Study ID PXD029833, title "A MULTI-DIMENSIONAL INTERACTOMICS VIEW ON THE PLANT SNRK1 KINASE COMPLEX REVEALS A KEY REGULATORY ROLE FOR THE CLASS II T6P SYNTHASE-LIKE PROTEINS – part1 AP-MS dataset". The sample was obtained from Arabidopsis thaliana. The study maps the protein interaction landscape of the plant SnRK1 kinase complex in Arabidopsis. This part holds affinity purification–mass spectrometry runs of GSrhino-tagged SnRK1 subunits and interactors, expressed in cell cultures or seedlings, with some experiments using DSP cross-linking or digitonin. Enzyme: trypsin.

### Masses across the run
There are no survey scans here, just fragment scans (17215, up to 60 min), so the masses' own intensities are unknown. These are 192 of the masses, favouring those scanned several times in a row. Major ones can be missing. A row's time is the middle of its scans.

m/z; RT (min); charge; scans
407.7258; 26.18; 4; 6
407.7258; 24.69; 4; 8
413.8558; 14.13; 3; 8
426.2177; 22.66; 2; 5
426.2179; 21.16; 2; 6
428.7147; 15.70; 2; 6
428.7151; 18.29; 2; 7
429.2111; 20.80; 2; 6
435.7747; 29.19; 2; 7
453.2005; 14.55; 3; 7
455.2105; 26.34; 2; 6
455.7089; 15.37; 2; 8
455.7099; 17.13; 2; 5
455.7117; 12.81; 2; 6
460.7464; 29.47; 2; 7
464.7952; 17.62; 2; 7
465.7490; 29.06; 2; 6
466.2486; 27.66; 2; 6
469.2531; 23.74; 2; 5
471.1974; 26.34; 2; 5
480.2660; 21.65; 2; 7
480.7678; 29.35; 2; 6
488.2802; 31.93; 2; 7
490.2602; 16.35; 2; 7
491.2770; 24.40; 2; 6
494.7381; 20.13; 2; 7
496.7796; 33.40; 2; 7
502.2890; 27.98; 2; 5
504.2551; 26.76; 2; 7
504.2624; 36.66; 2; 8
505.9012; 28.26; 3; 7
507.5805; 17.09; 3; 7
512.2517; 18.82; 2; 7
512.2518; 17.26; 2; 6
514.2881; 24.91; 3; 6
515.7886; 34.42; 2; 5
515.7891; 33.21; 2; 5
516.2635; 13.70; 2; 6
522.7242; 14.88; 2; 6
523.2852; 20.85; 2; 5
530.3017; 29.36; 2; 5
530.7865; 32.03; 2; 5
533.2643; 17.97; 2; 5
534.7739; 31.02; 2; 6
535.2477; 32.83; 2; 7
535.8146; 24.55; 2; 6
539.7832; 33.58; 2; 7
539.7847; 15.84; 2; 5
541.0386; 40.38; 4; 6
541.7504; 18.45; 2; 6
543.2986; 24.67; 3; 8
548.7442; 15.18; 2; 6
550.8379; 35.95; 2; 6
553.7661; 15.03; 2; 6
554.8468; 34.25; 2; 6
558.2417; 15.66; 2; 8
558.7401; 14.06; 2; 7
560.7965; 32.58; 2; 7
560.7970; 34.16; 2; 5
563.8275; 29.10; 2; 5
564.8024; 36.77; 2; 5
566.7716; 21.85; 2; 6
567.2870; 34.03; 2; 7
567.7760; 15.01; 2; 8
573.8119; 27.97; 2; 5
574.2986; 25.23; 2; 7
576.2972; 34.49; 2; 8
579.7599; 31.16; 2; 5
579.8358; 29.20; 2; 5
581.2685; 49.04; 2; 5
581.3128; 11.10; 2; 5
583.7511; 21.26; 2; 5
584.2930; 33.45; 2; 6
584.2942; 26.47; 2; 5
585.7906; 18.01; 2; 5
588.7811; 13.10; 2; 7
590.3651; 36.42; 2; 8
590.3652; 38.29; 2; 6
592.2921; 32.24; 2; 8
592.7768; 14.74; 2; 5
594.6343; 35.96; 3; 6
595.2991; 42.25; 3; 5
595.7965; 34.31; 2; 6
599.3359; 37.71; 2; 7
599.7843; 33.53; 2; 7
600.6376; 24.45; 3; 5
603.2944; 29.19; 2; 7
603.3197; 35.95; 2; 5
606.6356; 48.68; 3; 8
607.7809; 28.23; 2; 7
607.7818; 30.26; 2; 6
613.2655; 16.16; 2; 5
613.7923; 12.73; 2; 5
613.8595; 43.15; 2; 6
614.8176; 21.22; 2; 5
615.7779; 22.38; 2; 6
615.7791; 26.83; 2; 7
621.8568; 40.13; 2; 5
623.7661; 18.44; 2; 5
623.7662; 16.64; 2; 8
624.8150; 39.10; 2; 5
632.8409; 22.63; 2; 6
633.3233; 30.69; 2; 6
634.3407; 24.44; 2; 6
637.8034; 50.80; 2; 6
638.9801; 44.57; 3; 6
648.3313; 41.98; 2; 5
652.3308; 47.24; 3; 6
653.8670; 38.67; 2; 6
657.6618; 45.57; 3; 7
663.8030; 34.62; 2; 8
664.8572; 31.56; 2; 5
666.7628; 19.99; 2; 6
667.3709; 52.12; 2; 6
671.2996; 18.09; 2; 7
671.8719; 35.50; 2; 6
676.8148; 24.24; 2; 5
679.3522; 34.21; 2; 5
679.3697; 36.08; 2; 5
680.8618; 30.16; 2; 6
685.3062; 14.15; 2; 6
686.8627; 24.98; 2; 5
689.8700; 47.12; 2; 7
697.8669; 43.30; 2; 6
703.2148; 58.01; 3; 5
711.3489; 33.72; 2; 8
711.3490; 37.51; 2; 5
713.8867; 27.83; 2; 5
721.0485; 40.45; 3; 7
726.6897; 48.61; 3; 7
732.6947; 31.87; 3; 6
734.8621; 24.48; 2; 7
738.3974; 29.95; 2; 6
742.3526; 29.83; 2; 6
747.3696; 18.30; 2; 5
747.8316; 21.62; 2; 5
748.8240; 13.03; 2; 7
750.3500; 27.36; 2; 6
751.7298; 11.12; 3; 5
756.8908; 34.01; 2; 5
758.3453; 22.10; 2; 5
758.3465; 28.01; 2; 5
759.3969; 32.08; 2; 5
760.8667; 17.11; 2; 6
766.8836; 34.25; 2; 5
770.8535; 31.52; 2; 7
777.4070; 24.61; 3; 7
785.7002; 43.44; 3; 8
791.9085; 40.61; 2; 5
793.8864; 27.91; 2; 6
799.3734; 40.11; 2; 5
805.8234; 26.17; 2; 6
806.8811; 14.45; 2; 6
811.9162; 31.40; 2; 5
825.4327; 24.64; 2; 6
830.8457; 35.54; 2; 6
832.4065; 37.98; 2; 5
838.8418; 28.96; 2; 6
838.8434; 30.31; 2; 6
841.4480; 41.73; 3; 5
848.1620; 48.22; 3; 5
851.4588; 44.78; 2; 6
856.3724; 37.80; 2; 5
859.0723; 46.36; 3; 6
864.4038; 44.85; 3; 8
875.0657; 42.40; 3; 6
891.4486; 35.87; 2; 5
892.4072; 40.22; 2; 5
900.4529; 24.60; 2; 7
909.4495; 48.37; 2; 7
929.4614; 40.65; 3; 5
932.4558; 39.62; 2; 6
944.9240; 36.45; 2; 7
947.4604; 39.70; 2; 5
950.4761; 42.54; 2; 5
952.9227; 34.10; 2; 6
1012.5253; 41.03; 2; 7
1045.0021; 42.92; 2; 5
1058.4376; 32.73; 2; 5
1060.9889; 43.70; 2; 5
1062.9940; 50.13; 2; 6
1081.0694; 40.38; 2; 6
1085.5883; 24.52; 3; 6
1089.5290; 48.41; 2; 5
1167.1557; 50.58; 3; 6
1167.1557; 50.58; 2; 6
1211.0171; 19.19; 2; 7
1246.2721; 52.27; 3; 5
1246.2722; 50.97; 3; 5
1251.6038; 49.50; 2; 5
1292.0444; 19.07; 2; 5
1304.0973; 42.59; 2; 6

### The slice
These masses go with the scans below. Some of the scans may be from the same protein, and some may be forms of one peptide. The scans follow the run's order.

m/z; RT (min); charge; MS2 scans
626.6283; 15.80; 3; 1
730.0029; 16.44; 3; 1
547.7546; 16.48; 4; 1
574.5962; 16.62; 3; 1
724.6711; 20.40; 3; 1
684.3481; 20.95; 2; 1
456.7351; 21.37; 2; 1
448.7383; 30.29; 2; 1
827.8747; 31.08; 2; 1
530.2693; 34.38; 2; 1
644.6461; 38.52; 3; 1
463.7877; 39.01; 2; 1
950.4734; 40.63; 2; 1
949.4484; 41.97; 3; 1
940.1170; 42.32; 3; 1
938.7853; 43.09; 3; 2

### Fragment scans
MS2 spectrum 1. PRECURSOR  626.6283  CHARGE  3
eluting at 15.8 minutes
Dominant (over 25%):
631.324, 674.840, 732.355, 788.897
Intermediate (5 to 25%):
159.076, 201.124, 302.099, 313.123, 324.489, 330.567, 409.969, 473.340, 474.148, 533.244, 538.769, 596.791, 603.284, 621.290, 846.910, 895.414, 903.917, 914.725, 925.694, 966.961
Peak labels: 538.77 y8++; 631.32 y10++ +GK; 674.84 y11++ +S; 732.36 y12++ +D; 788.90 y13++ +L; 903.92 y15++ +DD; 302.10 b3+ +ADD; 895.41 y15-NH3++; 159.08 a2+
Candidates: {"ADDLDSGKPNEYQNRR": "90%"}
From: CBF1-interacting co-repressor CIR N-terminal domain-containing protein (AN1_LOCUS10939, A0A654F1U4)

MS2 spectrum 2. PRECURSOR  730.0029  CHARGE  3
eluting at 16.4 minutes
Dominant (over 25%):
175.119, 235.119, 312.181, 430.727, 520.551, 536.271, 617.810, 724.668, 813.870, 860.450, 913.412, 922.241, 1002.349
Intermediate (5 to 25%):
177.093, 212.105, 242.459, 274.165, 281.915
Peak labels: 175.12 y1+ +R; 312.18 y2+ +H; 536.27 y4+ +SH; 860.45 y7+ +PNL; 430.73 y7++; 913.41 y16++; 235.12 b2+ +HP; 212.11 internal PN
Candidates: {"HPQSTLSNSNM(+15.99)DPNLSHHR": "90%"}
From: UTP:RNA uridylyltransferase 1 (URT1, O64642)

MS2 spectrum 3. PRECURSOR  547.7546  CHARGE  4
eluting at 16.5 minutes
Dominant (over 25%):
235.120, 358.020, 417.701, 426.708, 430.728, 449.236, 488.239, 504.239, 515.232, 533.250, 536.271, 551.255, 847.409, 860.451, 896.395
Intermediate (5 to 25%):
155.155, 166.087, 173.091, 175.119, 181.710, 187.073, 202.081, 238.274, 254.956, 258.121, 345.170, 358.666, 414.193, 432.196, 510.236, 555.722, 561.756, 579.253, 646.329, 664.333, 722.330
Same neutral mass as scan 2, in a different charge state and at about the same time. Shared peaks include scan 2's b2+, y1+, y4+, y7+ and y7++.
Peak labels: 175.12 y1+ +R; 449.24 y3+ +HH; 536.27 y4+ +S; 860.45 y7+ +PNL; 430.73 y7++; 488.24 y8++ +D; 561.76 y9++ +M(+15.99); 235.12 b2+ +HP; 551.26 b5+ +QST; 664.33 b6+ +L; 345.17 b3-H2O+; 432.20 b4-H2O+; 533.25 b5-H2O+; 646.33 b6-H2O+; 847.41 b8-H2O+; 202.08 internal SN
Candidates: {"HPQSTLSNSNM(+15.99)DPNLSHHR": "99%"}
From: UTP:RNA uridylyltransferase 1 (URT1, O64642)

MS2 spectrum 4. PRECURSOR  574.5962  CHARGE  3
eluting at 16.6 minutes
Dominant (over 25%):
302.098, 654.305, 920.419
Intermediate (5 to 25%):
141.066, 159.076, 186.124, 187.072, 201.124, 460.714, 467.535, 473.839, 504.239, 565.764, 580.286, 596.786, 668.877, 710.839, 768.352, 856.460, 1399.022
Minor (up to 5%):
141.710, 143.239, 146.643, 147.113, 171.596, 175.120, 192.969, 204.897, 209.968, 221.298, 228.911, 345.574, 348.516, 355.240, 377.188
Relative to scan 1, this peptide measures about 156.10 Da lighter. Shared peaks include scan 1's b3+. Shifted by that mass, divided by the ion's charge: scan 1's y8++ to 460.71 (y7++ here), y11++ to 596.79 (y10++ here), y12++ to 654.31 (y11++ here), y13++ to 710.84 (y12++ here).
Peak labels: 175.12 y1+ +R; 580.29 y4+ +YQN; 920.42 y7+ +PNE; 460.71 y7++; 596.79 y10++ +SGK; 654.31 y11++ +D; 710.84 y12++ +L; 768.35 y13++ +D; 187.07 b2+ +AD; 302.10 b3+ +D; 159.08 a2+; 186.12 internal GK
Candidates: {"ADDLDSGKPNEYQNR": "99%"}
From: CBF1-interacting co-repressor CIR N-terminal domain-containing protein (AN1_LOCUS10939, A0A654F1U4)

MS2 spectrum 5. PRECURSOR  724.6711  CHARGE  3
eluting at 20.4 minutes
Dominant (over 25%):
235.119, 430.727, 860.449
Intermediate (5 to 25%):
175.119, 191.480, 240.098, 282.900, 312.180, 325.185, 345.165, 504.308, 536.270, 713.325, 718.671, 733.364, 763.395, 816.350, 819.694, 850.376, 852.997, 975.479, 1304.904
Relative to scan 2, this peptide measures about 16.00 Da lighter. Recurring here: scan 2's b2+, y1+, y2+, y4+, y7+ and y7++.
Peak labels: 175.12 y1+ +R; 312.18 y2+ +H; 536.27 y4+ +SH; 325.19 y5++ +L; 763.40 y6+ +N; 860.45 y7+ +P; 430.73 y7++; 975.48 y8+ +D; 235.12 b2+ +HP; 345.17 b3-H2O+; 733.36 b7-H2O+; 718.67 prec-H2O+++
Candidates: {"HPQSTLSNSNMDPNLSHHR": "90%"}
From: UTP:RNA uridylyltransferase 1 (URT1, O64642)

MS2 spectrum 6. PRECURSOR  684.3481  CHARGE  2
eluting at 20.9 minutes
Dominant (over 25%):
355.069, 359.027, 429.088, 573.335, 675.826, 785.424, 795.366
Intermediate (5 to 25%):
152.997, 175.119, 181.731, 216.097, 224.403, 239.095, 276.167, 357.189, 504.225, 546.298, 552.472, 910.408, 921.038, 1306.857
Peak labels: 175.12 y1+ +R; 276.17 y2+ +T; 573.34 y5+ +IPS; 785.42 y7+ +PD; 357.19 b3+ +RAE; 795.37 b7+
Candidates: {"RAEPEPDIPSTR": "90%"}
From: WD repeat protein (PCP1, Q8L403)

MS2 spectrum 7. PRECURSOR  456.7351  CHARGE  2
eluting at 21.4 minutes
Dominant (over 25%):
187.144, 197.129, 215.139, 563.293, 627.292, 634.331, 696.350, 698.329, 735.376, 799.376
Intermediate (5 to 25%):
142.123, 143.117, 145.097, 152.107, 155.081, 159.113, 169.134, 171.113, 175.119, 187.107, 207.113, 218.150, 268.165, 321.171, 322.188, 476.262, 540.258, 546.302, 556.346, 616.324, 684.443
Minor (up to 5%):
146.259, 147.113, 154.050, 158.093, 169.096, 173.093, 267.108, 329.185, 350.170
Peak labels: 175.12 y1+ +R; 322.19 y2+ +F; 540.26 y4+ +AM(+15.99); 627.29 y5+ +S; 698.33 y6+ +A; 799.38 y7+ +T; 215.14 b2+ +LT; 158.09 y1-NH3+; 476.26 y4-CH4SO+; 563.29 y5-CH4SO+; 634.33 y6-CH4SO+; 735.38 y7-CH4SO+; 197.13 b2-H2O+; 268.17 b3-H2O+; 187.14 a2+; 145.10 internal TA-CO; 155.08 internal TA-H2O; 173.09 internal TA
Candidates: {"LTASAM(+15.99)FR": "99%"}
From: Tubulin beta-7 chain (TUBB7, P29515) (or a close relative)

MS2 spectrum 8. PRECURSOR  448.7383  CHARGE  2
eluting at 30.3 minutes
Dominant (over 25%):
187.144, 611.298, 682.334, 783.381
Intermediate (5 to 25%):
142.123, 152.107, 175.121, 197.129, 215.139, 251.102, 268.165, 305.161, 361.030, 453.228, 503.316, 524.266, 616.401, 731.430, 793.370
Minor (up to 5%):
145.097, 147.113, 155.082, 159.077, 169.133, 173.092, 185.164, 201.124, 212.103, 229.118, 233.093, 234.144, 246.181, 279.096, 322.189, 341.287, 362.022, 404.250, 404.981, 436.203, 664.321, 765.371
Compared with scan 7, the neutral mass is about 15.99 Da lighter. Shared peaks include that scan's b2+, y1+ and y2+. Shifted by that mass: scan 7's y4+ to 524.27, y5+ to 611.30, y6+ to 682.33, y7+ to 783.38.
Peak labels: 175.12 y1+ +R; 322.19 y2+ +F; 453.23 y3+ +M; 524.27 y4+ +A; 611.30 y5+ +S; 682.33 y6+ +A; 783.38 y7+ +T; 215.14 b2+ +LT; 305.16 y2-NH3+; 436.20 y3-NH3+; 664.32 y6-H2O+; 765.37 y7-H2O+; 197.13 b2-H2O+; 268.17 b3-H2O+; 187.14 a2+; 145.10 internal TA-CO; 155.08 internal TA-H2O; 159.08 internal AS; 173.09 internal TA
Candidates: {"LTASAMFR": "99%"}
From: Tubulin beta-7 chain (TUBB7, P29515) (or a close relative)

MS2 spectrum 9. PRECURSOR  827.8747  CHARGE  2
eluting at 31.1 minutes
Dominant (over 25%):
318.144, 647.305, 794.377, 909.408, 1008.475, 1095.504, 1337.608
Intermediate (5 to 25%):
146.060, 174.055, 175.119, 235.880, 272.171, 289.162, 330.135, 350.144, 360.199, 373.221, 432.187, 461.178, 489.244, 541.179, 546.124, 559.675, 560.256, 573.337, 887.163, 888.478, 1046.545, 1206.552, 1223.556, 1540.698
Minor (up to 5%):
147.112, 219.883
Peak labels: 175.12 y1+ +R; 289.16 y2+ +N; 360.20 y3+ +A; 489.24 y4+ +E; 647.31 y6+ +SA; 794.38 y7+ +F; 909.41 y8+ +D; 1008.48 y9+ +V; 1095.50 y10+ +S; 1223.56 y11+ +Q; 1337.61 y12+ +N; 318.14 b2+ +VW(+31.99); 432.19 b3+ +N; 1206.55 y11-NH3+; 461.18 internal W(+31.99)NQ
Candidates: {"VW(+31.99)NQSVDFSAEANR": "90%"}
From: UTP:RNA uridylyltransferase 1 (URT1, O64642)

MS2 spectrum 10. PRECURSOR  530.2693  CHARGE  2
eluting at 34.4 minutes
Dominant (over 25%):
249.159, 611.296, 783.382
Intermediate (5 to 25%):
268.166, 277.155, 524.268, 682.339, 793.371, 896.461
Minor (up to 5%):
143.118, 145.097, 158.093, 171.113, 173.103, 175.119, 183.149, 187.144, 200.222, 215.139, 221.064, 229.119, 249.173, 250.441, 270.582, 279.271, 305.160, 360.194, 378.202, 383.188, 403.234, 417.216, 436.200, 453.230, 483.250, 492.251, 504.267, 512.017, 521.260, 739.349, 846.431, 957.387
Against scan 8, the neutral mass is about 163.06 Da heavier. Recurring here: that scan's y1+, y3+, y4+, y5+, y6+ and y7+. Shifted by that mass: scan 8's b2+ to 378.20 (b3+ here).
Peak labels: 175.12 y1+ +R; 453.23 y3+ +MF; 524.27 y4+ +A; 611.30 y5+ +S; 682.34 y6+ +A; 783.38 y7+ +T; 896.46 y8+ +L; 277.16 b2+ +YL; 378.20 b3+ +T; 158.09 y1-NH3+; 305.16 y2-NH3+; 436.20 y3-NH3+; 383.19 y7-H2O++; 360.19 b3-H2O+; 249.16 a2+; 521.26 prec-H2O++; 187.14 internal LT-CO; 215.14 internal LT
Candidates: {"YLTASAMFR": "99%"}
From: Tubulin beta-7 chain (TUBB7, P29515) (or a close relative)

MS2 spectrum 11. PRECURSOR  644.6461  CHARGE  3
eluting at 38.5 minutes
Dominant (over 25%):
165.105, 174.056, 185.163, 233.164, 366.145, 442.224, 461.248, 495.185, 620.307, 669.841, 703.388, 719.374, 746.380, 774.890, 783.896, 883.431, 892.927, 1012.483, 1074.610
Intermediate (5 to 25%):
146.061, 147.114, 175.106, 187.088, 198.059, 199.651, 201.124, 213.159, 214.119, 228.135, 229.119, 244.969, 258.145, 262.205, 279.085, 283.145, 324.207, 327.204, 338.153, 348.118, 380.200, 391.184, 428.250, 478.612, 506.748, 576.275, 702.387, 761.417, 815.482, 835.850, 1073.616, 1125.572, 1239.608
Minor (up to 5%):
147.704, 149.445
Peak labels: 461.25 y4+; 576.28 y5+ +D; 746.38 y7+ +GI; 883.43 y8+ +H; 442.22 y8++; 1012.48 y9+ +E; 506.75 y9++; 1125.57 y10+ +L; 1239.61 y11+ +N; 620.31 y11++; 669.84 y12++ +V; 719.37 y13++ +V; 783.90 y14++ +E; 892.93 y15++ +W(+31.99); 366.15 b2+ +FW(+31.99); 495.19 b3+ +E; 774.89 y14-H2O++; 338.15 a2+; 201.12 internal EV-CO; 214.12 internal VN; 228.14 internal NL; 229.12 internal EV; 327.20 internal VNL; 348.12 internal W(+31.99)E
Candidates: {"FW(+31.99)EVVNLEHGIDQTGR": "90%"}
From: Tubulin beta-7 chain (TUBB7, P29515)

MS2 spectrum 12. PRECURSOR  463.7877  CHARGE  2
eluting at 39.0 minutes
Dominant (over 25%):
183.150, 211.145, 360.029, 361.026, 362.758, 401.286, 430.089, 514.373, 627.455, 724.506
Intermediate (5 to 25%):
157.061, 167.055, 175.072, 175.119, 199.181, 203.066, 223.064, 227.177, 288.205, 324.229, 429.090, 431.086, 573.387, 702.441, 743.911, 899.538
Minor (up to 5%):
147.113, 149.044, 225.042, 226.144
Peak labels: 175.12 y1+ +R; 288.21 y2+ +I; 401.29 y3+ +L; 514.37 y4+ +L; 627.46 y5+ +L; 724.51 y6+ +P; 362.76 y6++; 203.07 b2+ +SD; 175.07 a2+; 183.15 internal PL-CO; 199.18 internal LL-CO; 211.15 internal PL; 227.18 internal LL; 324.23 internal PLL
Candidates: {"SDPLLLIR": "99%"}
From: CBF1-interacting co-repressor CIR N-terminal domain-containing protein (AN1_LOCUS10939, A0A654F1U4)

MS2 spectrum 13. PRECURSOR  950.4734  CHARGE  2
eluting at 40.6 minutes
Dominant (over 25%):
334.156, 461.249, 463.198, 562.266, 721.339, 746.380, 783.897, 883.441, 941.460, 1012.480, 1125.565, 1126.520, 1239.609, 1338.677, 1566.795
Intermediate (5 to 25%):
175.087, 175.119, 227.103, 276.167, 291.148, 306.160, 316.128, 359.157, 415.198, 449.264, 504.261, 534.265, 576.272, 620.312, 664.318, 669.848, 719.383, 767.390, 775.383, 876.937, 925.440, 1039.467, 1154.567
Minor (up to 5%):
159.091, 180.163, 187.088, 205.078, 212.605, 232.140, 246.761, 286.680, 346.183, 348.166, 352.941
Against scan 11, this peptide measures about 31.98 Da lighter. The peaks in common include that scan's y8+, y9+, y10+, y11+, y11++, y12++, y13++ and y14++. Moved by the same mass, divided by the ion's charge: scan 11's b2+ to 334.16, b3+ to 463.20, y15++ to 876.94.
Peak labels: 175.12 y1+ +R; 232.14 y2+ +G; 461.25 y4+ +QT; 576.27 y5+ +D; 746.38 y7+ +GI; 883.44 y8+ +H; 1012.48 y9+ +E; 1125.57 y10+ +L; 1239.61 y11+ +N; 620.31 y11++; 1338.68 y12+ +V; 669.85 y12++; 719.38 y13++ +V; 1566.80 y14+ +E; 783.90 y14++; 876.94 y15++ +W; 334.16 b2+ +FW; 463.20 b3+ +E; 562.27 b4+ +V; 775.38 b6+ +VN; 1154.57 b9+ +LEH; 306.16 a2+; 941.46 prec-H2O++; 316.13 internal WE; 415.20 internal WEV; 159.09 imm. W
Candidates: {"FWEVVNLEHGIDQTGR": "99%"}
From: Tubulin beta-7 chain (TUBB7, P29515)

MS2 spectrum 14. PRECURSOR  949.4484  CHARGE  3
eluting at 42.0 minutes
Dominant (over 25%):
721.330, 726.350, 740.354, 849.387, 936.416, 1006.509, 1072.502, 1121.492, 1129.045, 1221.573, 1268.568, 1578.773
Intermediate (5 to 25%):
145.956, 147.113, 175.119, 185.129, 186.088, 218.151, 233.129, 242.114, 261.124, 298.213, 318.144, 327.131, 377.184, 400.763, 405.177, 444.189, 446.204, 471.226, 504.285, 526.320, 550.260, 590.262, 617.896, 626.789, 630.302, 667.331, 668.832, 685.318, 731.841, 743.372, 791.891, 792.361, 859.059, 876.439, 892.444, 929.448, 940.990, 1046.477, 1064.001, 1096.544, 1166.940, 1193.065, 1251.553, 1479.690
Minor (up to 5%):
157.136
Peak labels: 147.11 y1+ +K; 218.15 y2+ +A; 550.26 y4+ +NW(+31.99); 721.33 y6+ +GN; 792.36 y7+ +A; 849.39 y8+ +G; 936.42 y9+ +S; 1121.49 y11+ +GQ; 1268.57 y12+ +F; 1072.50 y19++; 1129.05 y20++ +I; 1193.07 y21++ +Q; 1221.57 y22++ +G; 242.11 b3+ +SGP; 405.18 b4+ +Y; 590.26 b6+ +GQ; 1006.51 b9+ +IFR; 1479.69 b13+; 740.35 b13++; 1578.77 b14+ +V; 1046.48 y10-H2O+; 1251.55 y12-NH3+; 1064.00 y19-NH3++; 444.19 b5-H2O+; 731.84 b13-NH3++; 377.18 a4+; 186.09 internal GQ; 233.13 internal PY-CO; 261.12 internal PY; 318.14 internal GPY; 327.13 internal PDN; 446.20 internal PYGQ
Candidates: {"SGPYGQIFRPDNFVFGQSGAGNNW(+31.99)AK": "85%"}
From: Tubulin beta-7 chain (TUBB7, P29515) (or a close relative)

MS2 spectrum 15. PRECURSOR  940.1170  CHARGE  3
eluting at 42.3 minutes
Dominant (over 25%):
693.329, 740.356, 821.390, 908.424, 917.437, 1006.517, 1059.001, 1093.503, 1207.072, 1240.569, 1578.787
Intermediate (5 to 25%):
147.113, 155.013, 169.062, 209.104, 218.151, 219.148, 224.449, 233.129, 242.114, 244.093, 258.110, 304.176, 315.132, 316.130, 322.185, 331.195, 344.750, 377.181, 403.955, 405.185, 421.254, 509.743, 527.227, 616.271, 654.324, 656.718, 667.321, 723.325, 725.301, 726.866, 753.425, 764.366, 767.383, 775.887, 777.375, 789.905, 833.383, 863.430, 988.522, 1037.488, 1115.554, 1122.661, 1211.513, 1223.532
Peak labels: 147.11 y1+ +K; 218.15 y2+ +A; 693.33 y6+; 764.37 y7+ +A; 821.39 y8+ +G; 908.42 y9+ +S; 1093.50 y11+ +GQ; 1240.57 y12+ +F; 242.11 b3+ +SGP; 1006.52 b9+; 740.36 b13++; 1578.79 b14+ +V; 863.43 b15++ +F; 509.74 y10-H2O++; 1223.53 y12-NH3+; 833.38 b8-NH3+; 304.18 internal FR
Candidates: {"SGPYGQIFRPDNFVFGQSGAGNNW(+3.99)AK": "35%"}
From: Tubulin beta-7 chain (TUBB7, P29515) (or a close relative), if the peptide is right

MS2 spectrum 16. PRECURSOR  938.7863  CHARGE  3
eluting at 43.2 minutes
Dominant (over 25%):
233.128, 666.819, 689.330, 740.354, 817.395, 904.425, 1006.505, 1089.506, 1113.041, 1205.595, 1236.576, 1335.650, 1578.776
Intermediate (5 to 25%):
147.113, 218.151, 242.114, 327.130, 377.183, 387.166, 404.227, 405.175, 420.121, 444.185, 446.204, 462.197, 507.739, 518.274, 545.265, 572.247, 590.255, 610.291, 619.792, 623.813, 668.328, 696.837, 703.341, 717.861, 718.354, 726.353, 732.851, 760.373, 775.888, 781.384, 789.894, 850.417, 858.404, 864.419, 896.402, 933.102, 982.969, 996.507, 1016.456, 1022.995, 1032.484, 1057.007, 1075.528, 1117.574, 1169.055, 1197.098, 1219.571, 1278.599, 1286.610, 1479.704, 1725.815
Compared with scan 14, this peptide measures about 31.99 Da lighter. Recurring here: that scan's b4+, b6+, b9+, b13+, b13++, b14+, y1+ and y2+. Shifted by that mass: that scan's y4+ to 518.27, y6+ to 689.33, y7+ to 760.37, y8+ to 817.40, y9+ to 904.43.
Peak labels: 147.11 y1+ +K; 218.15 y2+ +A; 404.23 y3+ +W; 518.27 y4+ +N; 689.33 y6+ +GN; 760.37 y7+ +A; 817.40 y8+ +G; 904.43 y9+ +S; 1032.48 y10+ +Q; 1089.51 y11+ +G; 545.27 y11++; 1236.58 y12+ +F; 1335.65 y13+ +V; 668.33 y13++; 982.97 y18++; 1113.04 y20++ +IF; 1205.60 y22++ +GQ; 242.11 b3+ +SGP; 405.18 b4+ +Y; 462.20 b5+ +G; 590.26 b6+ +Q; 703.34 b7+ +I; 850.42 b8+ +F; 1006.51 b9+ +R; 666.82 b12++ +PDN; 1479.70 b13+ +F; 740.35 b13++; 1578.78 b14+ +V; 789.89 b14++; 1725.82 b15+ +F; 507.74 y10-H2O++; 1219.57 y12-NH3+; 732.85 y14-H2O++; 896.40 y17-NH3++; 1197.10 y22-NH3++; 1278.60 y23-NH3++; 387.17 b4-H2O+; 444.19 b5-H2O+; 572.25 b6-H2O+; 781.38 b14-NH3++; 377.18 a4+; 933.10 prec-NH3+++; 327.13 internal PDN; 446.20 internal PYGQ
Candidates: {"SGPYGQIFRPDNFVFGQSGAGNNWAK": "99%"}
From: Tubulin beta-7 chain (TUBB7, P29515) (or a close relative)

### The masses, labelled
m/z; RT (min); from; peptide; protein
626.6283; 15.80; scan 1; ADDLDSGKPNEYQNRR; CBF1-interacting co-repressor CIR N-terminal domain-containing protein (A0A654F1U4)
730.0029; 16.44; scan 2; HPQSTLSNSNM(+15.99)DPNLSHHR; URT1
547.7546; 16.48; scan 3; HPQSTLSNSNM(+15.99)DPNLSHHR; URT1
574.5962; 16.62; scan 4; ADDLDSGKPNEYQNR; CBF1-interacting co-repressor CIR N-terminal domain-containing protein (A0A654F1U4)
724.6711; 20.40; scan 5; HPQSTLSNSNMDPNLSHHR; URT1
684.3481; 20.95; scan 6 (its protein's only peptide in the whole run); RAEPEPDIPSTR; PCP1 (rests on one peptide)
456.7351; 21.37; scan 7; LTASAM(+15.99)FR; TUBB7 (or a close relative)
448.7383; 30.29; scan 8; LTASAMFR; TUBB7 (or a close relative)
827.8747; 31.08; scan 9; VW(+31.99)NQSVDFSAEANR; URT1
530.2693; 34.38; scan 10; YLTASAMFR; TUBB7 (or a close relative)
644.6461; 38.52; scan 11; FW(+31.99)EVVNLEHGIDQTGR; TUBB7
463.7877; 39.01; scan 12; SDPLLLIR; CBF1-interacting co-repressor CIR N-terminal domain-containing protein (A0A654F1U4)
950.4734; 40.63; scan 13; FWEVVNLEHGIDQTGR; TUBB7
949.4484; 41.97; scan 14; SGPYGQIFRPDNFVFGQSGAGNNW(+31.99)AK; TUBB7 (or a close relative)
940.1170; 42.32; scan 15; SGPYGQIFRPDNFVFGQSGAGNNW(+3.99)AK (only a guess); TUBB7 (or a close relative), if the peptide is right
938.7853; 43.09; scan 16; SGPYGQIFRPDNFVFGQSGAGNNWAK; TUBB7 (or a close relative)

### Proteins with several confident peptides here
- Scans 1, 4 and 12: 3 peptides of CBF1-interacting co-repressor CIR N-terminal domain-containing protein (AN1_LOCUS10939, A0A654F1U4). These scans cover residues 135-142 and 379-394 of its 493 residues.
- Scans 2, 3, 5 and 9: 2 peptides of UTP:RNA uridylyltransferase 1 (URT1, O64642). These scans cover residues 189-207 and 279-292 of its 764 residues.
- Scans 7, 8, 10, 11, 13, 14 and 16: 4 peptides of Tubulin beta-7 chain (TUBB7, P29515). These scans cover residues 20-35, 78-103 and 310-318 of its 449 residues. 3 of the peptides could also come from a close relative. Scan 15 may belong here too.